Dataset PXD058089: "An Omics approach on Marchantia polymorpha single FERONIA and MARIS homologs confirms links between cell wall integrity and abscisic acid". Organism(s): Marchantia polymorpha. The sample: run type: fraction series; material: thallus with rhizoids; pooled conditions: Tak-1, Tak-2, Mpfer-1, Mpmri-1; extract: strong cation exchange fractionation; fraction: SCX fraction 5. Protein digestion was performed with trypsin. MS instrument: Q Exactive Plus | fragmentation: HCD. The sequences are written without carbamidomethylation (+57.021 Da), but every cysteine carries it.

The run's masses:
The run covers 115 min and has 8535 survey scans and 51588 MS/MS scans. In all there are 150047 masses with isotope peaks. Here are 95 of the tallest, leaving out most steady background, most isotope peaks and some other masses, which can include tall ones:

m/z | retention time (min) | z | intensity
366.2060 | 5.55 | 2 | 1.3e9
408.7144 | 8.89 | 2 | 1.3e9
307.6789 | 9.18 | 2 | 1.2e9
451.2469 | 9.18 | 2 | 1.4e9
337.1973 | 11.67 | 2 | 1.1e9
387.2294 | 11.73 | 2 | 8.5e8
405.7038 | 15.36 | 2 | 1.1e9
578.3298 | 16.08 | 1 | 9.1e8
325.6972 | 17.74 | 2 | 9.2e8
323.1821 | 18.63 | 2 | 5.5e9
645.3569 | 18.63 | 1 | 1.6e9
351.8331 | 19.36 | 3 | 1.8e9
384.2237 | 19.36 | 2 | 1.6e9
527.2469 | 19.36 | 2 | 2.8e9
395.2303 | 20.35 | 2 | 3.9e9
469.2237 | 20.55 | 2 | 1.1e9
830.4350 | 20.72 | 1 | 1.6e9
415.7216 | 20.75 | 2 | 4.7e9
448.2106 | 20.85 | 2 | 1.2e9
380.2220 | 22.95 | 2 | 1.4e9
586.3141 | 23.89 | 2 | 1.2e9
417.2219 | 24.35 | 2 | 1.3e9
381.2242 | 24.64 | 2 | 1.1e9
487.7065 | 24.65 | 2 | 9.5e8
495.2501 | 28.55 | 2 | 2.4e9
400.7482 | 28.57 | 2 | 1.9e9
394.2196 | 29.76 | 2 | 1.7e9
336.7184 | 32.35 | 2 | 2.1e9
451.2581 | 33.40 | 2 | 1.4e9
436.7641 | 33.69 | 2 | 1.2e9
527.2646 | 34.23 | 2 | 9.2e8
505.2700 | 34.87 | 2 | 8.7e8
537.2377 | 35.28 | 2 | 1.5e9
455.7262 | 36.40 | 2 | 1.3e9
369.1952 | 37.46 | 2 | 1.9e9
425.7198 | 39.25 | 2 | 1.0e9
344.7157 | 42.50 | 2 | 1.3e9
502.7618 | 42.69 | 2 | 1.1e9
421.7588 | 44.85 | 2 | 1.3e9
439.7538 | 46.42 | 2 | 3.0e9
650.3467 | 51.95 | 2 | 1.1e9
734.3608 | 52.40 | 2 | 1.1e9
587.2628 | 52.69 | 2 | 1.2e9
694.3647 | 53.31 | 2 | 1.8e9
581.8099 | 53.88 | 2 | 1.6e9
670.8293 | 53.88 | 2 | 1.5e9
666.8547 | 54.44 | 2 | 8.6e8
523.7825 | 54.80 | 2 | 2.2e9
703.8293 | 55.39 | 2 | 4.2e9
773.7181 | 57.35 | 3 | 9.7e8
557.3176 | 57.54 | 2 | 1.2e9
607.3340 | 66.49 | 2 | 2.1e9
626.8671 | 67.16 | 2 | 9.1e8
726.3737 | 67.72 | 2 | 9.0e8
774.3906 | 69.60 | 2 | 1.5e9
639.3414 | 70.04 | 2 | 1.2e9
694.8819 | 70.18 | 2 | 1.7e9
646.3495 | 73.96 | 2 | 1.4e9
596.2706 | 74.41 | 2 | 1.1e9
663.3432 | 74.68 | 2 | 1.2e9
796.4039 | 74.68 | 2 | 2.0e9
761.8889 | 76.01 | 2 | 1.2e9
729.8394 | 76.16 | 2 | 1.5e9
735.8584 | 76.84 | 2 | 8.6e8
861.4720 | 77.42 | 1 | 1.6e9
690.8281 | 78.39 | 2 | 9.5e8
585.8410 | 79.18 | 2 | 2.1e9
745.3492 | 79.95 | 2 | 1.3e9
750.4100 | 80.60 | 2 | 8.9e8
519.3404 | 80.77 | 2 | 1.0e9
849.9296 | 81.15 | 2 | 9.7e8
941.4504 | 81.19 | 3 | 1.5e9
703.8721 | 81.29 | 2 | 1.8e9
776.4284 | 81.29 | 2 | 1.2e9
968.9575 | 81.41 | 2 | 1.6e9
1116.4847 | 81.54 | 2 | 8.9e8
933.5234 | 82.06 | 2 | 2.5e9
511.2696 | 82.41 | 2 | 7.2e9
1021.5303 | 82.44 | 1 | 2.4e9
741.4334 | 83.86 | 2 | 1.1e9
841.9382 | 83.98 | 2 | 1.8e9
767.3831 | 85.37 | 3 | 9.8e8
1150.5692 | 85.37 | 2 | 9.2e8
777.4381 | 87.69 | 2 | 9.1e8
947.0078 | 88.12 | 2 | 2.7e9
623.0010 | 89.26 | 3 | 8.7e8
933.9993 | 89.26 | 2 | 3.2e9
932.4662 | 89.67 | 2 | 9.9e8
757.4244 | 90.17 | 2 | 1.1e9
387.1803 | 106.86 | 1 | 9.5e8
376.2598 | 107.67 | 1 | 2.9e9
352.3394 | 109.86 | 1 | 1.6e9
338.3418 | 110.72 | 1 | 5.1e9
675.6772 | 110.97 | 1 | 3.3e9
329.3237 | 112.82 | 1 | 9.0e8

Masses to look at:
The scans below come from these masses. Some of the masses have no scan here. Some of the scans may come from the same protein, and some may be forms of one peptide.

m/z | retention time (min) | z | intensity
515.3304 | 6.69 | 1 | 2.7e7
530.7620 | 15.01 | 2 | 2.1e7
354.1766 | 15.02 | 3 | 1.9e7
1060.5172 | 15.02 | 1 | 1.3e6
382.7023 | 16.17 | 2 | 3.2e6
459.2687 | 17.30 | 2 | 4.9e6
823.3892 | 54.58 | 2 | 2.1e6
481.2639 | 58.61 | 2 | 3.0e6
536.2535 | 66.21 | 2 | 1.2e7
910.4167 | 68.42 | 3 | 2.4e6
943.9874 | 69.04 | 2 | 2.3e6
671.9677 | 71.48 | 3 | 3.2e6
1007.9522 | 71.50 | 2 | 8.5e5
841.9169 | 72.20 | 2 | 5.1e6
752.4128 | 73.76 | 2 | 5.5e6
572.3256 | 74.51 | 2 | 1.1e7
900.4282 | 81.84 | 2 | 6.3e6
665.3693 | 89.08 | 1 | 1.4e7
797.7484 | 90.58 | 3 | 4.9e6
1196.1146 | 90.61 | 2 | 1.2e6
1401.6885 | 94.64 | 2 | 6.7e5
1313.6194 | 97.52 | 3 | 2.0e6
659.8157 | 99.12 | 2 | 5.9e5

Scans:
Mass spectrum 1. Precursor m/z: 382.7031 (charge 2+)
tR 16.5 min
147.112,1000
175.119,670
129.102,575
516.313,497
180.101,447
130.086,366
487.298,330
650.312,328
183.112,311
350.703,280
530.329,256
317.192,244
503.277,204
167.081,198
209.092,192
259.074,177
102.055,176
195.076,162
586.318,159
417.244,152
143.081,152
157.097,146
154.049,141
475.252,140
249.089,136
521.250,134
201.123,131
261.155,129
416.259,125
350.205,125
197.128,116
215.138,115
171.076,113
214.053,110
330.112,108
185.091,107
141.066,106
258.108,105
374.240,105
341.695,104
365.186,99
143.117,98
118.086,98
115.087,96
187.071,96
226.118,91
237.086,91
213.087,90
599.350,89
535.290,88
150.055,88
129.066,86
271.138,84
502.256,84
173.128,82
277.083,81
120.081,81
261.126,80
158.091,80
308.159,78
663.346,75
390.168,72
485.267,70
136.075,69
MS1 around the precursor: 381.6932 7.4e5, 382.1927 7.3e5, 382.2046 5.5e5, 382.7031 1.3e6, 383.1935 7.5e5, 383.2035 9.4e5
Best candidate: unknown

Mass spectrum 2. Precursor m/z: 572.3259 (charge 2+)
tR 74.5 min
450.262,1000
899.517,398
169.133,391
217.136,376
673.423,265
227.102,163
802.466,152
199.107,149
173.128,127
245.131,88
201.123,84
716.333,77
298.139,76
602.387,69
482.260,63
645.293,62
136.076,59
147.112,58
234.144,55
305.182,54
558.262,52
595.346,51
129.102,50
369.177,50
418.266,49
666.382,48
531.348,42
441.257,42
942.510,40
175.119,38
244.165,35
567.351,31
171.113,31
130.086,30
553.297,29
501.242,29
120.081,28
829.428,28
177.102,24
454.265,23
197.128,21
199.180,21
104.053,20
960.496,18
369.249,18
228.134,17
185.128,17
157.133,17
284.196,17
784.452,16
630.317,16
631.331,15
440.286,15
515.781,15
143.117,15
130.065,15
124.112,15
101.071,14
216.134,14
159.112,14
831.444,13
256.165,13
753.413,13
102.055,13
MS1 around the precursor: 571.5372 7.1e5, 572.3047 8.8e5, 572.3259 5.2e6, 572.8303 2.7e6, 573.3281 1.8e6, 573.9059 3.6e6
Best candidate: LMPEAALLASK
Reliability: confident
Marked peaks: [(147.112, "y1"), (234.144, "y2"), (305.182, "y3"), (418.266, "y4"), (531.348, "y5"), (602.387, "y6"), (673.423, "y7"), (802.466, "y8"), (899.517, "y9"), (450.262, "y9^2"), (515.781, "y10^2"), (245.131, "b2"), (129.102, "y1-H2O"), (130.086, "y1-NH3"), (216.134, "y2-H2O"), (784.452, "y8-H2O"), (441.257, "y9-H2O^2"), (217.136, "a2"), (157.133, "internal AL-CO"), (185.128, "internal AL"), (199.107, "internal PE-CO"), (227.102, "internal PE"), (256.165, "internal AAL"), (298.139, "internal PEA"), (369.177, "internal PEAA"), (369.249, "internal AALL"), (482.260, "internal PEAAL"), (595.346, "internal PEAALL"), (102.055, "E immonium"), (104.053, "M immonium")]

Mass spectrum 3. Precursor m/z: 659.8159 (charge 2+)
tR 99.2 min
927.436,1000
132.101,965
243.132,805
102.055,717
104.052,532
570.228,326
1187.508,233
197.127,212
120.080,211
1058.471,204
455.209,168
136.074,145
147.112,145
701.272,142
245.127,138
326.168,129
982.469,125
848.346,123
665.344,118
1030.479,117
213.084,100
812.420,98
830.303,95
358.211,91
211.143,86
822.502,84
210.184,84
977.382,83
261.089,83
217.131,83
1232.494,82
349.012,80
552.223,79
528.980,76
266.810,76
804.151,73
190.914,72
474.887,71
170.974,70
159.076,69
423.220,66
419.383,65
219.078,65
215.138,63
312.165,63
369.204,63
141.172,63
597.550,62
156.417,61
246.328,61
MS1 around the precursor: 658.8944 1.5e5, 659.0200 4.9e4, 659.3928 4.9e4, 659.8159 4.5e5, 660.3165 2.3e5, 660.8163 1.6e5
Best candidate: FPLPDLEDMEL
Reliability: likely
Marked peaks: [(132.101, "y1"), (245.127, "b2"), (358.211, "b3"), (812.420, "b7"), (927.436, "b8"), (1058.471, "b9"), (1187.508, "b10"), (243.132, "y2-H2O"), (217.131, "a2"), (1030.479, "a9"), (211.143, "internal PL"), (213.084, "internal PD"), (261.089, "internal ME"), (326.168, "internal LPD"), (423.220, "internal PLPD"), (455.209, "internal PDLE"), (665.344, "internal PLPDLE"), (701.272, "internal PDLEDM"), (102.055, "E immonium"), (104.052, "M immonium"), (120.080, "F immonium")]

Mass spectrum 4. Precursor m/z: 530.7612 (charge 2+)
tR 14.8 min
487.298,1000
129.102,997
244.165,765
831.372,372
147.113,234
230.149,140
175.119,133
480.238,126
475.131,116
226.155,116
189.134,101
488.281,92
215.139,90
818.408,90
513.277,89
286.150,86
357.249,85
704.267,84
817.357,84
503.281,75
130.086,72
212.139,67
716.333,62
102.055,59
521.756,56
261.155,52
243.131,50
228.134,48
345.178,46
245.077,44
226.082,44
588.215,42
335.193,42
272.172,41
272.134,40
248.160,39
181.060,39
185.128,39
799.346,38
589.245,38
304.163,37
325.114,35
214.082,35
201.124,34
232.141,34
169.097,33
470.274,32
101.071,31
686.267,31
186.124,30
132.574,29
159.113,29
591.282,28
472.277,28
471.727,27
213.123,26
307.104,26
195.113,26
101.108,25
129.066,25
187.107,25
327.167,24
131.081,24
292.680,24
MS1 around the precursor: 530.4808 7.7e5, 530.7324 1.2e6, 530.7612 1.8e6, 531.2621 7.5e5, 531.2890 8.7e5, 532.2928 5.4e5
Best candidate: TKDEDDIPK
Reliability: confident
Marked peaks: [(147.113, "y1"), (244.165, "y2"), (357.249, "y3"), (472.277, "y4"), (831.372, "y7"), (480.238, "y8^2"), (230.149, "b2"), (345.178, "b3"), (589.245, "b5"), (704.267, "b6"), (817.357, "b7"), (129.102, "y1-H2O"), (130.086, "y1-NH3"), (226.155, "y2-H2O"), (471.727, "y8-NH3^2"), (212.139, "b2-H2O"), (213.123, "b2-NH3"), (327.167, "b3-H2O"), (686.267, "b6-H2O"), (799.346, "b7-H2O"), (521.756, "precursor-H2O^2"), (475.131, "internal DEDD"), (101.108, "K immonium"), (102.055, "E immonium")]

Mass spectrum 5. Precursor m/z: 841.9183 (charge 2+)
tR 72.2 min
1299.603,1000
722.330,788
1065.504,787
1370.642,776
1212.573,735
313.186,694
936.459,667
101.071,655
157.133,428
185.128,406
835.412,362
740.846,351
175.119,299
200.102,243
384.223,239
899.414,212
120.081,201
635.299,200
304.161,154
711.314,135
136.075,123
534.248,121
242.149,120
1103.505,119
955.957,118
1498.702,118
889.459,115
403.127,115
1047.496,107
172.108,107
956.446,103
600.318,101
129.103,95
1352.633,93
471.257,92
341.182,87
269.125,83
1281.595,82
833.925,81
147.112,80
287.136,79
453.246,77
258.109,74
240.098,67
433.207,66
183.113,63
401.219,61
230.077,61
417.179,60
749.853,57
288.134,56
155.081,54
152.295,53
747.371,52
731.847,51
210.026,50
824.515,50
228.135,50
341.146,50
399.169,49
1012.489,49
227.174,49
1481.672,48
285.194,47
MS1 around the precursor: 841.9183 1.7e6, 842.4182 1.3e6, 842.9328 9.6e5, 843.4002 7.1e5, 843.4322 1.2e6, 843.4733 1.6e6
Best candidate: ALQASFETLSTTEER
Reliability: confident
Marked peaks: [(175.119, "y1"), (304.161, "y2"), (433.207, "y3"), (534.248, "y4"), (635.299, "y5"), (722.330, "y6"), (835.412, "y7"), (936.459, "y8"), (1065.504, "y9"), (1212.573, "y10"), (1299.603, "y11"), (1370.642, "y12"), (1498.702, "y13"), (749.853, "y13^2"), (185.128, "b2"), (313.186, "b3"), (384.223, "b4"), (471.257, "b5"), (747.371, "b7"), (287.136, "y2-NH3"), (1047.496, "y9-H2O"), (1281.595, "y11-H2O"), (1352.633, "y12-H2O"), (1481.672, "y13-NH3"), (740.846, "y13-H2O^2"), (453.246, "b5-H2O"), (600.318, "b6-H2O"), (157.133, "a2"), (285.194, "a3"), (172.108, "internal QA-CO"), (200.102, "internal QA"), (242.149, "internal LQ"), (101.071, "Q immonium"), (120.081, "F immonium")]

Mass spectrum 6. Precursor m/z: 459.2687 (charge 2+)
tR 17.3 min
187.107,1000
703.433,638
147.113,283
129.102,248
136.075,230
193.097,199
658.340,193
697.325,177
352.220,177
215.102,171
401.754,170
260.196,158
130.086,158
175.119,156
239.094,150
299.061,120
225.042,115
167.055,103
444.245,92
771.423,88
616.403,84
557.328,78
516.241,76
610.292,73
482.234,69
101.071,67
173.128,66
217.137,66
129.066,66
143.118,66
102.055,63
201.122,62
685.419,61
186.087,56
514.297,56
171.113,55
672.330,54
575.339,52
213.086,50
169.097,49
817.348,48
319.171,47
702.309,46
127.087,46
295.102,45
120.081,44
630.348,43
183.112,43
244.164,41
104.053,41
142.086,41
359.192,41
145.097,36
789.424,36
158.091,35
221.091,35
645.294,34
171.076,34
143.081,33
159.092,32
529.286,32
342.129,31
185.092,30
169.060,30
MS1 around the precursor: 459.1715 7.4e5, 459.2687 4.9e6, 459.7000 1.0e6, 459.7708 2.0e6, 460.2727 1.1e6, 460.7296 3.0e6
Best candidate: VSEKDVLK
Reliability: unlikely
Runners-up: VSDVKELK [unlikely]
The evidence is split between these peptides.
Marked peaks, assuming the first: [(147.113, "y1"), (260.196, "y2"), (187.107, "b2"), (444.245, "b4"), (658.340, "b6"), (771.423, "b7"), (129.102, "y1-H2O"), (130.086, "y1-NH3"), (169.097, "b2-H2O"), (630.348, "a6"), (102.055, "E immonium")]

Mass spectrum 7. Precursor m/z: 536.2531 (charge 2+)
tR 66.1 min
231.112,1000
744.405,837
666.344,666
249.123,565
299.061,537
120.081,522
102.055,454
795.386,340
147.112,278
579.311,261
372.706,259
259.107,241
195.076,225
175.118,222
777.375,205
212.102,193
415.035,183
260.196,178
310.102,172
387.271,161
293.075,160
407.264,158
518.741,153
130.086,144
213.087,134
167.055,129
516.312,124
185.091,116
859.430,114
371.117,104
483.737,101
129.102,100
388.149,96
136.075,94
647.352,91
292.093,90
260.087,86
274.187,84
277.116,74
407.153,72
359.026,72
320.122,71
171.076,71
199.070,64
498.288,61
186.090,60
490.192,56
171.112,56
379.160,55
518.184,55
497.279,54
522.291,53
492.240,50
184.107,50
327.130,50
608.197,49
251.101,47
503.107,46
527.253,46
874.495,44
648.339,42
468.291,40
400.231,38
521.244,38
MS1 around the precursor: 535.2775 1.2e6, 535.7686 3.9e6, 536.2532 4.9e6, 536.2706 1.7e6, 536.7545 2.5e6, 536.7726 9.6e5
Best candidate: EFESGDFLK
Reliability: confident
Marked peaks: [(147.112, "y1"), (260.196, "y2"), (407.264, "y3"), (522.291, "y4"), (579.311, "y5"), (666.344, "y6"), (795.386, "y7"), (277.116, "b2"), (129.102, "y1-H2O"), (130.086, "y1-NH3"), (648.339, "y6-H2O"), (777.375, "y7-H2O"), (259.107, "b2-H2O"), (388.149, "b3-H2O"), (102.055, "a1"), (249.123, "a2"), (260.087, "internal SGD"), (320.122, "internal GDF"), (407.153, "internal SGDF"), (120.081, "F immonium")]
Likely co-fragmented peptide: NPDPMELVR, 2+, precursor 535.77. Ions: y1 175.118, b2 212.102, y2 274.187, b3 327.130, y3 387.271, y4 516.312, y5 647.352, y6 744.405, y7 859.430

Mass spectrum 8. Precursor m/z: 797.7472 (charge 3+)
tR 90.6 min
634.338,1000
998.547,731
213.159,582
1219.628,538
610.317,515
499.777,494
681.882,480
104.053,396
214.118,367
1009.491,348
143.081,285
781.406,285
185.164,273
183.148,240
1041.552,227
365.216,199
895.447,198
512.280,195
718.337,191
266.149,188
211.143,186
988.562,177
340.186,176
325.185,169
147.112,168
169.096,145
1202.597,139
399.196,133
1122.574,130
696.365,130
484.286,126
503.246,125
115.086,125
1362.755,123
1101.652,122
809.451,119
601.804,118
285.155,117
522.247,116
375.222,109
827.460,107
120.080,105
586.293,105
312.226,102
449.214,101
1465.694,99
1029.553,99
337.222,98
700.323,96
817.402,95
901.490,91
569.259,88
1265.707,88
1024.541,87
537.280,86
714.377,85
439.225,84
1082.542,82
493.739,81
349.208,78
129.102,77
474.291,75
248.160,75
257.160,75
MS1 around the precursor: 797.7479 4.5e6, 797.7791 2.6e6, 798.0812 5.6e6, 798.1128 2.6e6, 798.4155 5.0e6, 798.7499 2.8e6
Best candidate: AAAAGGITTLVDMPLNNFPSTTTK
Reliability: confident
Marked peaks: [(147.112, "y1"), (248.160, "y2"), (349.208, "y3"), (634.338, "y6"), (781.406, "y7"), (895.447, "y8"), (1009.491, "y9"), (1122.574, "y10"), (1219.628, "y11"), (610.317, "y11^2"), (1465.694, "y13"), (143.081, "b2"), (214.118, "b3"), (285.155, "b4"), (399.196, "b6"), (512.280, "b7"), (714.377, "b9"), (827.460, "b10"), (1041.552, "b12"), (129.102, "y1-H2O"), (439.225, "y8-H2O^2"), (1202.597, "y11-NH3"), (601.804, "y11-NH3^2"), (696.365, "b9-H2O"), (809.451, "b10-H2O"), (115.086, "a2"), (257.160, "a4"), (484.286, "a7"), (183.148, "internal PL-CO"), (211.143, "internal PL"), (325.185, "internal PLN"), (586.293, "internal PLNNF"), (104.053, "M immonium"), (120.080, "F immonium")]
Likely co-fragmented peptide: VIVPLEYSQPPAVPEDLNVAIK, 3+, precursor 797.78. Ions: b2 213.159, b3 312.226, y8 901.490, y9 998.547, b9 1029.553, y12 1265.707, y13 1362.755

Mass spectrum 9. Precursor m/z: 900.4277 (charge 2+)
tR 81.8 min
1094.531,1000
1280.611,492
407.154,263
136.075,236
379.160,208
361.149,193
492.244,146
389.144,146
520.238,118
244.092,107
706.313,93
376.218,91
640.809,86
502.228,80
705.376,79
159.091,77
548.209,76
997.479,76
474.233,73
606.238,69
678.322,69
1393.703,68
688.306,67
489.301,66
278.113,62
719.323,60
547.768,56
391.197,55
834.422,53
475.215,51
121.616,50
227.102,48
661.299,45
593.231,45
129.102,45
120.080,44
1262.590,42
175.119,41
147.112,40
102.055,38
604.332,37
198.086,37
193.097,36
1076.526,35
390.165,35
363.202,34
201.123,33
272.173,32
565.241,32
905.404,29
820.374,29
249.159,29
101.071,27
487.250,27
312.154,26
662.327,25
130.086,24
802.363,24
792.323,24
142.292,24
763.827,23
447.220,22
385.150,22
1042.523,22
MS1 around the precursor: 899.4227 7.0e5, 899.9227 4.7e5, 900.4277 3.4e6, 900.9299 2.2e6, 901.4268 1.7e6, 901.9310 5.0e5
Best candidate: EGGYIWPYETDITQK
Reliability: confident
Marked peaks: [(147.112, "y1"), (376.218, "y3"), (489.301, "y4"), (604.332, "y5"), (705.376, "y6"), (834.422, "y7"), (997.479, "y8"), (1094.531, "y9"), (547.768, "y9^2"), (1280.611, "y10"), (640.809, "y10^2"), (1393.703, "y11"), (244.092, "b3"), (407.154, "b4"), (520.238, "b5"), (706.313, "b6"), (129.102, "y1-H2O"), (130.086, "y1-NH3"), (1076.526, "y9-H2O"), (1262.590, "y10-H2O"), (389.144, "b4-H2O"), (502.228, "b5-H2O"), (688.306, "b6-H2O"), (102.055, "a1"), (379.160, "a4"), (492.244, "a5"), (678.322, "a6"), (278.113, "internal GGY"), (390.165, "internal PYE"), (391.197, "internal GGYI"), (606.238, "internal PYETD"), (719.323, "internal PYETDI"), (101.071, "Q immonium"), (136.075, "Y immonium"), (159.091, "W immonium")]

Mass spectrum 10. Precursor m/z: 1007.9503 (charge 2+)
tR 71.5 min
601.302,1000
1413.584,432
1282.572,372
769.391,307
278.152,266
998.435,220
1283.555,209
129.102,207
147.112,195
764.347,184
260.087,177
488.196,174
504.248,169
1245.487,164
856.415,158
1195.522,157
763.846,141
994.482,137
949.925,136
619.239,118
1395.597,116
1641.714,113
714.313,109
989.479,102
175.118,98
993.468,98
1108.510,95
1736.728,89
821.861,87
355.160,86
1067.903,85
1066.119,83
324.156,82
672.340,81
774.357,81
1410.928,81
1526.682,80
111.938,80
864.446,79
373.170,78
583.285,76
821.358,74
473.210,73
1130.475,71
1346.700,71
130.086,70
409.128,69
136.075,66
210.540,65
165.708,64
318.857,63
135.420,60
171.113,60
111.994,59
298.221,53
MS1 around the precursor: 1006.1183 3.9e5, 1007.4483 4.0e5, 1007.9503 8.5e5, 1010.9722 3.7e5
Best candidate: DGSIDMLSSDHSPAPPEMK selected as M+1
Reliability: confident
Marked peaks: [(147.112, "y1"), (278.152, "y2"), (504.248, "y4"), (601.302, "y5"), (672.340, "y6"), (769.391, "y7"), (856.415, "y8"), (993.468, "y9"), (1108.510, "y10"), (1195.522, "y11"), (1282.572, "y12"), (1526.682, "y14"), (763.846, "y14^2"), (1641.714, "y15"), (821.358, "y15^2"), (949.925, "y18^2"), (260.087, "b3"), (373.170, "b4"), (488.196, "b5"), (619.239, "b6"), (1245.487, "b12"), (1413.584, "b14"), (1736.728, "b17"), (129.102, "y1-H2O"), (130.086, "y1-NH3"), (583.285, "y5-H2O"), (355.160, "b4-H2O"), (714.313, "b7-H2O"), (1395.597, "b14-H2O"), (998.435, "precursor-H2O^2"), (324.156, "internal PPE"), (764.347, "y14^2 13C"), (821.861, "y15^2 13C")]

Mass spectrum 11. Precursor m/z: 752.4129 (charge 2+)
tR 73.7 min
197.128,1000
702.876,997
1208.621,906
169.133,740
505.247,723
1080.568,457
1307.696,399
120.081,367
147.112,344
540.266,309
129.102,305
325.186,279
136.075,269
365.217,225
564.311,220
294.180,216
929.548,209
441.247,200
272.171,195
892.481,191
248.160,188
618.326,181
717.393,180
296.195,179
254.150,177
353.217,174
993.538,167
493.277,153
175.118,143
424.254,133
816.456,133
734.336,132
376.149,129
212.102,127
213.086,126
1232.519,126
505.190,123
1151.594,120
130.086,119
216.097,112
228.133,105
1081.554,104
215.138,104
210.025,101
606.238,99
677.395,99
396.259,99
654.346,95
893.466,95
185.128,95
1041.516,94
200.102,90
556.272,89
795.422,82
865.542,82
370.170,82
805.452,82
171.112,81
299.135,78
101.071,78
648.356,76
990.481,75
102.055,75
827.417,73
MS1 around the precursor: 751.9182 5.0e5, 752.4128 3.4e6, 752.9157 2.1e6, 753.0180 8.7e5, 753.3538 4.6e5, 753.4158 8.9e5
Best candidate: VPVGASTSQIAQAFK
Reliability: confident
Marked peaks: [(147.112, "y1"), (294.180, "y2"), (365.217, "y3"), (493.277, "y4"), (564.311, "y5"), (677.395, "y6"), (805.452, "y7"), (892.481, "y8"), (993.538, "y9"), (1080.568, "y10"), (1151.594, "y11"), (1208.621, "y12"), (1307.696, "y13"), (654.346, "y13^2"), (702.876, "y14^2"), (197.128, "b2"), (296.195, "b3"), (353.217, "b4"), (424.254, "b5"), (827.417, "b9"), (129.102, "y1-H2O"), (130.086, "y1-NH3"), (169.133, "a2"), (396.259, "a5"), (185.128, "internal IA"), (200.102, "internal AQ"), (216.097, "internal SQ"), (228.133, "internal VGA"), (254.150, "internal PVG"), (325.186, "internal PVGA"), (441.247, "internal QIAQ"), (101.071, "Q immonium"), (120.081, "F immonium")]

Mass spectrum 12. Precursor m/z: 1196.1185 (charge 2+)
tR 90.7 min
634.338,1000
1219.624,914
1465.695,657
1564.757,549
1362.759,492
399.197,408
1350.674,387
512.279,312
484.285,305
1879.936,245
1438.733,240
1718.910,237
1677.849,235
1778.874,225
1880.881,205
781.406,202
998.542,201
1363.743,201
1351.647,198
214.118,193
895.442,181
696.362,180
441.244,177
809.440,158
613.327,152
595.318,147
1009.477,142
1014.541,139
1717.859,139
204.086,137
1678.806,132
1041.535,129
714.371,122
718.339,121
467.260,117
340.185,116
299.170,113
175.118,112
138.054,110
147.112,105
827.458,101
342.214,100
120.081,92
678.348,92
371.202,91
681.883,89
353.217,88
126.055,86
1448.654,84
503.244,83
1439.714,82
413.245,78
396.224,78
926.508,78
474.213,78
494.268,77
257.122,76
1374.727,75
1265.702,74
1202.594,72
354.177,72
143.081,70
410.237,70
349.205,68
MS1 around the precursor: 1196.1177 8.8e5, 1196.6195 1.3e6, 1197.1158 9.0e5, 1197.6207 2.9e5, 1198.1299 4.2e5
The same neutral mass as scan 8, in a different charge state and at about the same time. Recurring here: that scan's y1, y3, y6, y7, y8, y9, y11 and y13.
Best candidate: AAAAGGITTLVDMPLNNFPSTTTK
Reliability: confident
Marked peaks: [(147.112, "y1"), (349.205, "y3"), (634.338, "y6"), (781.406, "y7"), (895.442, "y8"), (1009.477, "y9"), (1219.624, "y11"), (1350.674, "y12"), (1465.695, "y13"), (1564.757, "y14"), (1677.849, "y15"), (1778.874, "y16"), (1879.936, "y17"), (143.081, "b2"), (214.118, "b3"), (399.197, "b6"), (512.279, "b7"), (613.327, "b8"), (714.371, "b9"), (827.458, "b10"), (1202.594, "y11-NH3"), (1448.654, "y13-NH3"), (494.268, "b7-H2O"), (595.318, "b8-H2O"), (696.362, "b9-H2O"), (809.440, "b10-H2O"), (371.202, "a6"), (484.285, "a7"), (257.122, "internal AAGG"), (299.170, "internal AGGI"), (120.081, "F immonium")]

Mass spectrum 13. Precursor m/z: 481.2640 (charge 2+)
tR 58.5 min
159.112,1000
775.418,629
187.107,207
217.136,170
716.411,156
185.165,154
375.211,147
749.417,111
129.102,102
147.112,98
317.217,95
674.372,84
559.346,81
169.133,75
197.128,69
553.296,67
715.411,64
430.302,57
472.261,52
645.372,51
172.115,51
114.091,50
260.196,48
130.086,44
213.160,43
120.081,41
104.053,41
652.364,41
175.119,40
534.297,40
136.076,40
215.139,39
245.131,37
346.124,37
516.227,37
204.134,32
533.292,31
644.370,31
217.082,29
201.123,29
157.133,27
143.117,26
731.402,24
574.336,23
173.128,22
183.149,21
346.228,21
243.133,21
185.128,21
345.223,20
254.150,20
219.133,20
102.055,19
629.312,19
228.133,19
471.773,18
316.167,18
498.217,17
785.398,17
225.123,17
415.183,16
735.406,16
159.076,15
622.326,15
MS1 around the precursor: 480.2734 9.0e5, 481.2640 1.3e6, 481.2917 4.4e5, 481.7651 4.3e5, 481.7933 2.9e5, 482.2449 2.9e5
Best candidate: SVTDELGLK
Reliability: confident
Marked peaks: [(147.112, "y1"), (260.196, "y2"), (317.217, "y3"), (430.302, "y4"), (559.346, "y5"), (674.372, "y6"), (775.418, "y7"), (187.107, "b2"), (129.102, "y1-H2O"), (130.086, "y1-NH3"), (159.112, "a2"), (472.261, "precursor-H2O^2"), (173.128, "internal VT-CO"), (201.123, "internal VT"), (215.139, "internal EL-CO"), (217.082, "internal TD"), (225.123, "internal EL-H2O"), (243.133, "internal EL"), (346.124, "internal TDE"), (415.183, "internal DELG"), (102.055, "E immonium")]

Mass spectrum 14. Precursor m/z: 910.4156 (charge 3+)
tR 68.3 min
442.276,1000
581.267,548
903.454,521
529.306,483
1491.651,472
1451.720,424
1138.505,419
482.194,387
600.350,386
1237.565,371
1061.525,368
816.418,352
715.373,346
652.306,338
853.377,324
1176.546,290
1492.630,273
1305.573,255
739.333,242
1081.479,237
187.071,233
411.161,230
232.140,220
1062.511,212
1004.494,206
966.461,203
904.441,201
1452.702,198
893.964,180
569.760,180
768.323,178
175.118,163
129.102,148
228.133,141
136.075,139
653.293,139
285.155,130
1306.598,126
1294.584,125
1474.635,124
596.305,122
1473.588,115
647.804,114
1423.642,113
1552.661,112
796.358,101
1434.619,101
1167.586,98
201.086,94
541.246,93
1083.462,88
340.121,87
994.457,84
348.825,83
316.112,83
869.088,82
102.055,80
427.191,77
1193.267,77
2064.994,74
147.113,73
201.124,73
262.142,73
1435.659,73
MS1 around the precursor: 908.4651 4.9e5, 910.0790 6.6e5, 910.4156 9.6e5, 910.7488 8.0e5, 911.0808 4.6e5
Best candidate: DSHAAVASGGLDGVGEEDGTSTDASPLGR selected as M+1
Reliability: confident
Marked peaks: [(175.118, "y1"), (232.140, "y2"), (442.276, "y4"), (529.306, "y5"), (600.350, "y6"), (715.373, "y7"), (816.418, "y8"), (903.454, "y9"), (1004.494, "y10"), (1061.525, "y11"), (1176.546, "y12"), (1305.573, "y13"), (653.293, "y13^2"), (1434.619, "y14"), (1491.651, "y15"), (340.121, "b3"), (411.161, "b4"), (482.194, "b5"), (581.267, "b6"), (652.306, "b7"), (739.333, "b8"), (796.358, "b9"), (853.377, "b10"), (427.191, "b10^2"), (966.461, "b11"), (1081.479, "b12"), (541.246, "b12^2"), (1138.505, "b13"), (569.760, "b13^2"), (1237.565, "b14"), (1294.584, "b15"), (647.804, "b15^2"), (1423.642, "b16"), (1552.661, "b17"), (1474.635, "y15-NH3"), (187.071, "internal GE"), (228.133, "internal GGL"), (316.112, "internal GEE"), (102.055, "E immonium")]

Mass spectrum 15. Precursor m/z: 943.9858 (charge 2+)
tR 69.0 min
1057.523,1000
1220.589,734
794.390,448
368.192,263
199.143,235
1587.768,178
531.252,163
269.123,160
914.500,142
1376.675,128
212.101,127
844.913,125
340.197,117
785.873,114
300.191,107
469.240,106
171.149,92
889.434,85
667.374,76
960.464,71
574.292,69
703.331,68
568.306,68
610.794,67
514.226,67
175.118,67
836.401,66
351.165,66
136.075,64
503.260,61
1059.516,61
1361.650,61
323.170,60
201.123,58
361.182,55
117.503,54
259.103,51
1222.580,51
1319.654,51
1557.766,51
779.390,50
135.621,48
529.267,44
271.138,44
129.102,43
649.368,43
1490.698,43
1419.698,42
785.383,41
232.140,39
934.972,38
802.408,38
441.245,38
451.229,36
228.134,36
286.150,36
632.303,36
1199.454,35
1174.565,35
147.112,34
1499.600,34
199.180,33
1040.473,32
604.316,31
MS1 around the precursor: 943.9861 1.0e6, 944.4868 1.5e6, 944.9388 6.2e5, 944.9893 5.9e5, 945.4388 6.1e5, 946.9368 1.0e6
Best candidate: VVTPNGVYPASVEVNEGR
Reliability: confident
Marked peaks: [(175.118, "y1"), (232.140, "y2"), (361.182, "y3"), (574.292, "y5"), (703.331, "y6"), (802.408, "y7"), (889.434, "y8"), (960.464, "y9"), (1057.523, "y10"), (529.267, "y10^2"), (1220.589, "y11"), (610.794, "y11^2"), (1319.654, "y12"), (1376.675, "y13"), (1587.768, "y15"), (794.390, "y15^2"), (844.913, "y16^2"), (199.143, "b2"), (300.191, "b3"), (568.306, "b6"), (667.374, "b7"), (785.383, "y7-NH3"), (785.873, "y15-NH3^2"), (836.401, "y16-NH3^2"), (649.368, "b7-H2O"), (171.149, "a2"), (934.972, "precursor-H2O^2"), (201.123, "internal VT"), (212.101, "internal PN"), (269.123, "internal PNG"), (271.138, "internal NGV"), (368.192, "internal PNGV"), (531.252, "internal PNGVY"), (136.075, "Y immonium")]

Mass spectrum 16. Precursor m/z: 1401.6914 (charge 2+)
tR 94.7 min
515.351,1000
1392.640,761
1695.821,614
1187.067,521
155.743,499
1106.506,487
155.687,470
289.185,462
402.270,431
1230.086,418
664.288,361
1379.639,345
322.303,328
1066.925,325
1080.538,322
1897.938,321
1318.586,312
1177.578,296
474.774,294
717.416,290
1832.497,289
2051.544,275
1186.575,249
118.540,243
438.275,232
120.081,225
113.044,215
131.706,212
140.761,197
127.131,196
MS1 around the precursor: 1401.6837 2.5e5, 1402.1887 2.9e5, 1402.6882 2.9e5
Best candidate: unknown

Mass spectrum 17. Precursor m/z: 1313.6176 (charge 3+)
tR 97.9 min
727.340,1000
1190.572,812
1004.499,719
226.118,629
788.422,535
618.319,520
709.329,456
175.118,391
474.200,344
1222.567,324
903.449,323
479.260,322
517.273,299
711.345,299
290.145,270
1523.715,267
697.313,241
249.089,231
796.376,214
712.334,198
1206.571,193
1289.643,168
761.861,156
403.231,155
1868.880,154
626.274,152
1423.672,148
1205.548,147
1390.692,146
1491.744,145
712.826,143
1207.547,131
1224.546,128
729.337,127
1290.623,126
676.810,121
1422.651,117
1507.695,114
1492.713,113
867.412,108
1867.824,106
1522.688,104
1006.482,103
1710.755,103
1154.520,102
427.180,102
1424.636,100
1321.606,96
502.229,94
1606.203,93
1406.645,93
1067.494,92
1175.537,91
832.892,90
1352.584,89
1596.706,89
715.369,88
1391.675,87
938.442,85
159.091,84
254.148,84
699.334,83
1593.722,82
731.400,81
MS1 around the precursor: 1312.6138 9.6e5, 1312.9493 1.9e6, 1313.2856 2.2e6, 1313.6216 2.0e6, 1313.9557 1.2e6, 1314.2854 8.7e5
Best candidate: no confident match

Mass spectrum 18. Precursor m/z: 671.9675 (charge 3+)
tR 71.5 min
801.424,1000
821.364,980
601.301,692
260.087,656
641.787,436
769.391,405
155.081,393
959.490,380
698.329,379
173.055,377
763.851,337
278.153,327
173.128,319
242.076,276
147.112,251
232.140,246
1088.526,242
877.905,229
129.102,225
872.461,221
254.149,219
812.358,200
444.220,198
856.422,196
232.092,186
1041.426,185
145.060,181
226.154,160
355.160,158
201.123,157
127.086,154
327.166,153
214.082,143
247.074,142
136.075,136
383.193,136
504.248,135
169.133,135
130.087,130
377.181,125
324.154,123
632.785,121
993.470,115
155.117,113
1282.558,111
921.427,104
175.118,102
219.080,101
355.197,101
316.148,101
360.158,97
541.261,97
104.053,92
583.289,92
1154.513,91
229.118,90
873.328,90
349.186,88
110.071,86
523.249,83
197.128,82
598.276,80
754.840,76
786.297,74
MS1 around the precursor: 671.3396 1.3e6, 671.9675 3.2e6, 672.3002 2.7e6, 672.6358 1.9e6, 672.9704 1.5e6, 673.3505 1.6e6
Best candidate: DGSIDMLSSDHSPAPPEMK
Reliability: confident
Marked peaks: [(147.112, "y1"), (278.153, "y2"), (504.248, "y4"), (601.301, "y5"), (769.391, "y7"), (856.422, "y8"), (598.276, "y11^2"), (1282.558, "y12"), (641.787, "y12^2"), (698.329, "y13^2"), (763.851, "y14^2"), (821.364, "y15^2"), (877.905, "y16^2"), (921.427, "y17^2"), (173.055, "b2"), (260.087, "b3"), (129.102, "y1-H2O"), (130.087, "y1-NH3"), (583.289, "y5-H2O"), (632.785, "y12-H2O^2"), (754.840, "y14-H2O^2"), (812.358, "y15-H2O^2"), (242.076, "b3-H2O"), (355.160, "b4-H2O"), (145.060, "a2"), (232.092, "a3"), (173.128, "internal SI-CO"), (201.123, "internal SI"), (219.080, "internal DM-CO"), (229.118, "internal ID"), (247.074, "internal DM"), (316.148, "internal SID"), (324.154, "internal PPE"), (360.158, "internal IDM"), (104.053, "M immonium"), (110.071, "H immonium")]

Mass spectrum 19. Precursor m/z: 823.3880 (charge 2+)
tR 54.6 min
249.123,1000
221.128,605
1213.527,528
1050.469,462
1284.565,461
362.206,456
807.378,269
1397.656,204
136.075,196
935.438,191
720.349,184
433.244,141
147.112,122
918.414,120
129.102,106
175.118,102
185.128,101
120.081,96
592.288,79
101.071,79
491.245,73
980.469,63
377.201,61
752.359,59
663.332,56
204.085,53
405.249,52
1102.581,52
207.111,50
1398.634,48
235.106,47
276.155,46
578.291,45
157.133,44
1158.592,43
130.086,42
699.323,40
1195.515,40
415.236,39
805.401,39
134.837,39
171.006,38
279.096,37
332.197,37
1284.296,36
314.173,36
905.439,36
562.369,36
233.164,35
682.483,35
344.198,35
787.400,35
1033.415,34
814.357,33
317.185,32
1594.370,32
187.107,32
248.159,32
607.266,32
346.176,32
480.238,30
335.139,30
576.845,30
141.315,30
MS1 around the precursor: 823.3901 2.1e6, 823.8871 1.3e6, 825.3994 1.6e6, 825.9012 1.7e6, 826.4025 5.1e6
Best candidate: TFLAYDQSGATNTEK
Reliability: confident
Marked peaks: [(147.112, "y1"), (276.155, "y2"), (377.201, "y3"), (491.245, "y4"), (592.288, "y5"), (663.332, "y6"), (720.349, "y7"), (807.378, "y8"), (935.438, "y9"), (1050.469, "y10"), (1213.527, "y11"), (607.266, "y11^2"), (1284.565, "y12"), (1397.656, "y13"), (699.323, "y13^2"), (249.123, "b2"), (362.206, "b3"), (433.244, "b4"), (129.102, "y1-H2O"), (130.086, "y1-NH3"), (918.414, "y9-NH3"), (1195.515, "y11-H2O"), (344.198, "b3-H2O"), (415.236, "b4-H2O"), (578.291, "b5-H2O"), (221.128, "a2"), (405.249, "a4"), (157.133, "internal LA-CO"), (185.128, "internal LA"), (207.111, "internal AY-CO"), (235.106, "internal AY"), (279.096, "internal YD"), (332.197, "internal FLA"), (101.071, "Q immonium"), (120.081, "F immonium"), (136.075, "Y immonium")]

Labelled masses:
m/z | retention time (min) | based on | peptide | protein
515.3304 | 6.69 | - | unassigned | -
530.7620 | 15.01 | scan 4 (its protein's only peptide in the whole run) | TKDEDDIPK | Transmembrane 9 superfamily member (A0AAF6BA44) (rests on one peptide)
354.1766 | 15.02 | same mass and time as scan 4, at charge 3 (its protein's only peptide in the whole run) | TKDEDDIPK | Transmembrane 9 superfamily member (A0AAF6BA44) (rests on one peptide)
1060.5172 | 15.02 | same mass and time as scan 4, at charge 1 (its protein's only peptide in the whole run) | TKDEDDIPK | Transmembrane 9 superfamily member (A0AAF6BA44) (rests on one peptide)
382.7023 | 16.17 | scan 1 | unassigned | -
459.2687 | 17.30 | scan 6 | VSEKDVLK (only a guess) | leucine--tRNA ligase (A0AAF6B3N6), if the peptide is right
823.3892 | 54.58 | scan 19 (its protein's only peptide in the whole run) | TFLAYDQSGATNTEK | Nucleolar 27S pre-rRNA processing Urb2/Npa2 C-terminal domain-containing protein (A0AAF6B2Q7) (rests on one peptide)
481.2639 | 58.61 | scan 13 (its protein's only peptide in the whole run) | SVTDELGLK | 3-deoxy-8-phosphooctulonate synthase (A0AAF6B3Q5) (rests on one peptide)
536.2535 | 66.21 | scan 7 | EFESGDFLK | allantoinase (A0AAF6BXT4)
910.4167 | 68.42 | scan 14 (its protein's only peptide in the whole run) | DSHAAVASGGLDGVGEEDGTSTDASPLGR selected as M+1 | AUGMIN subunit 7 (A0A176WA45) (rests on one peptide)
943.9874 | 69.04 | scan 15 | VVTPNGVYPASVEVNEGR | allantoinase (A0AAF6BXT4)
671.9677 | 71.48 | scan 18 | DGSIDMLSSDHSPAPPEMK | allantoinase (A0AAF6BXT4)
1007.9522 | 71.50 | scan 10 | DGSIDMLSSDHSPAPPEMK selected as M+1 | allantoinase (A0AAF6BXT4)
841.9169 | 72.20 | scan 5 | ALQASFETLSTTEER | J domain-containing protein (A0A176WD66)
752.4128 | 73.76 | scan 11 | VPVGASTSQIAQAFK | J domain-containing protein (A0A176WD66)
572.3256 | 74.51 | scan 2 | LMPEAALLASK | RWD domain-containing protein (A0A176VN29)
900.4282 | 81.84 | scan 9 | EGGYIWPYETDITQK | J domain-containing protein (A0A176WD66)
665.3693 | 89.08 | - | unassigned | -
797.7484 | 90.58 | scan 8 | AAAAGGITTLVDMPLNNFPSTTTK | allantoinase (A0AAF6BXT4)
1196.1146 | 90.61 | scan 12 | AAAAGGITTLVDMPLNNFPSTTTK | allantoinase (A0AAF6BXT4)
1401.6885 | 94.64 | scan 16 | unassigned | -
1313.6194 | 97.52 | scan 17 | unassigned | -
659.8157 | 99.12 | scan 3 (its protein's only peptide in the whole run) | FPLPDLEDMEL (uncertain) | Protein pelota homolog (A0A176WJR1), if the peptide is right (rests on one peptide)

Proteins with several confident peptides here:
- Scans 5, 9 and 11: 3 peptides of J domain-containing protein (AXG93_1474s1020, A0A176WD66). These scans cover residues 83-97, 120-134 and 148-162 of its 211 residues.
- Scans 7, 8, 10, 12, 15 and 18: 4 peptides of allantoinase (Mp_7g09530, A0AAF6BXT4). These scans cover residues 56-73, 129-152 and 369-396 of its 516 residues.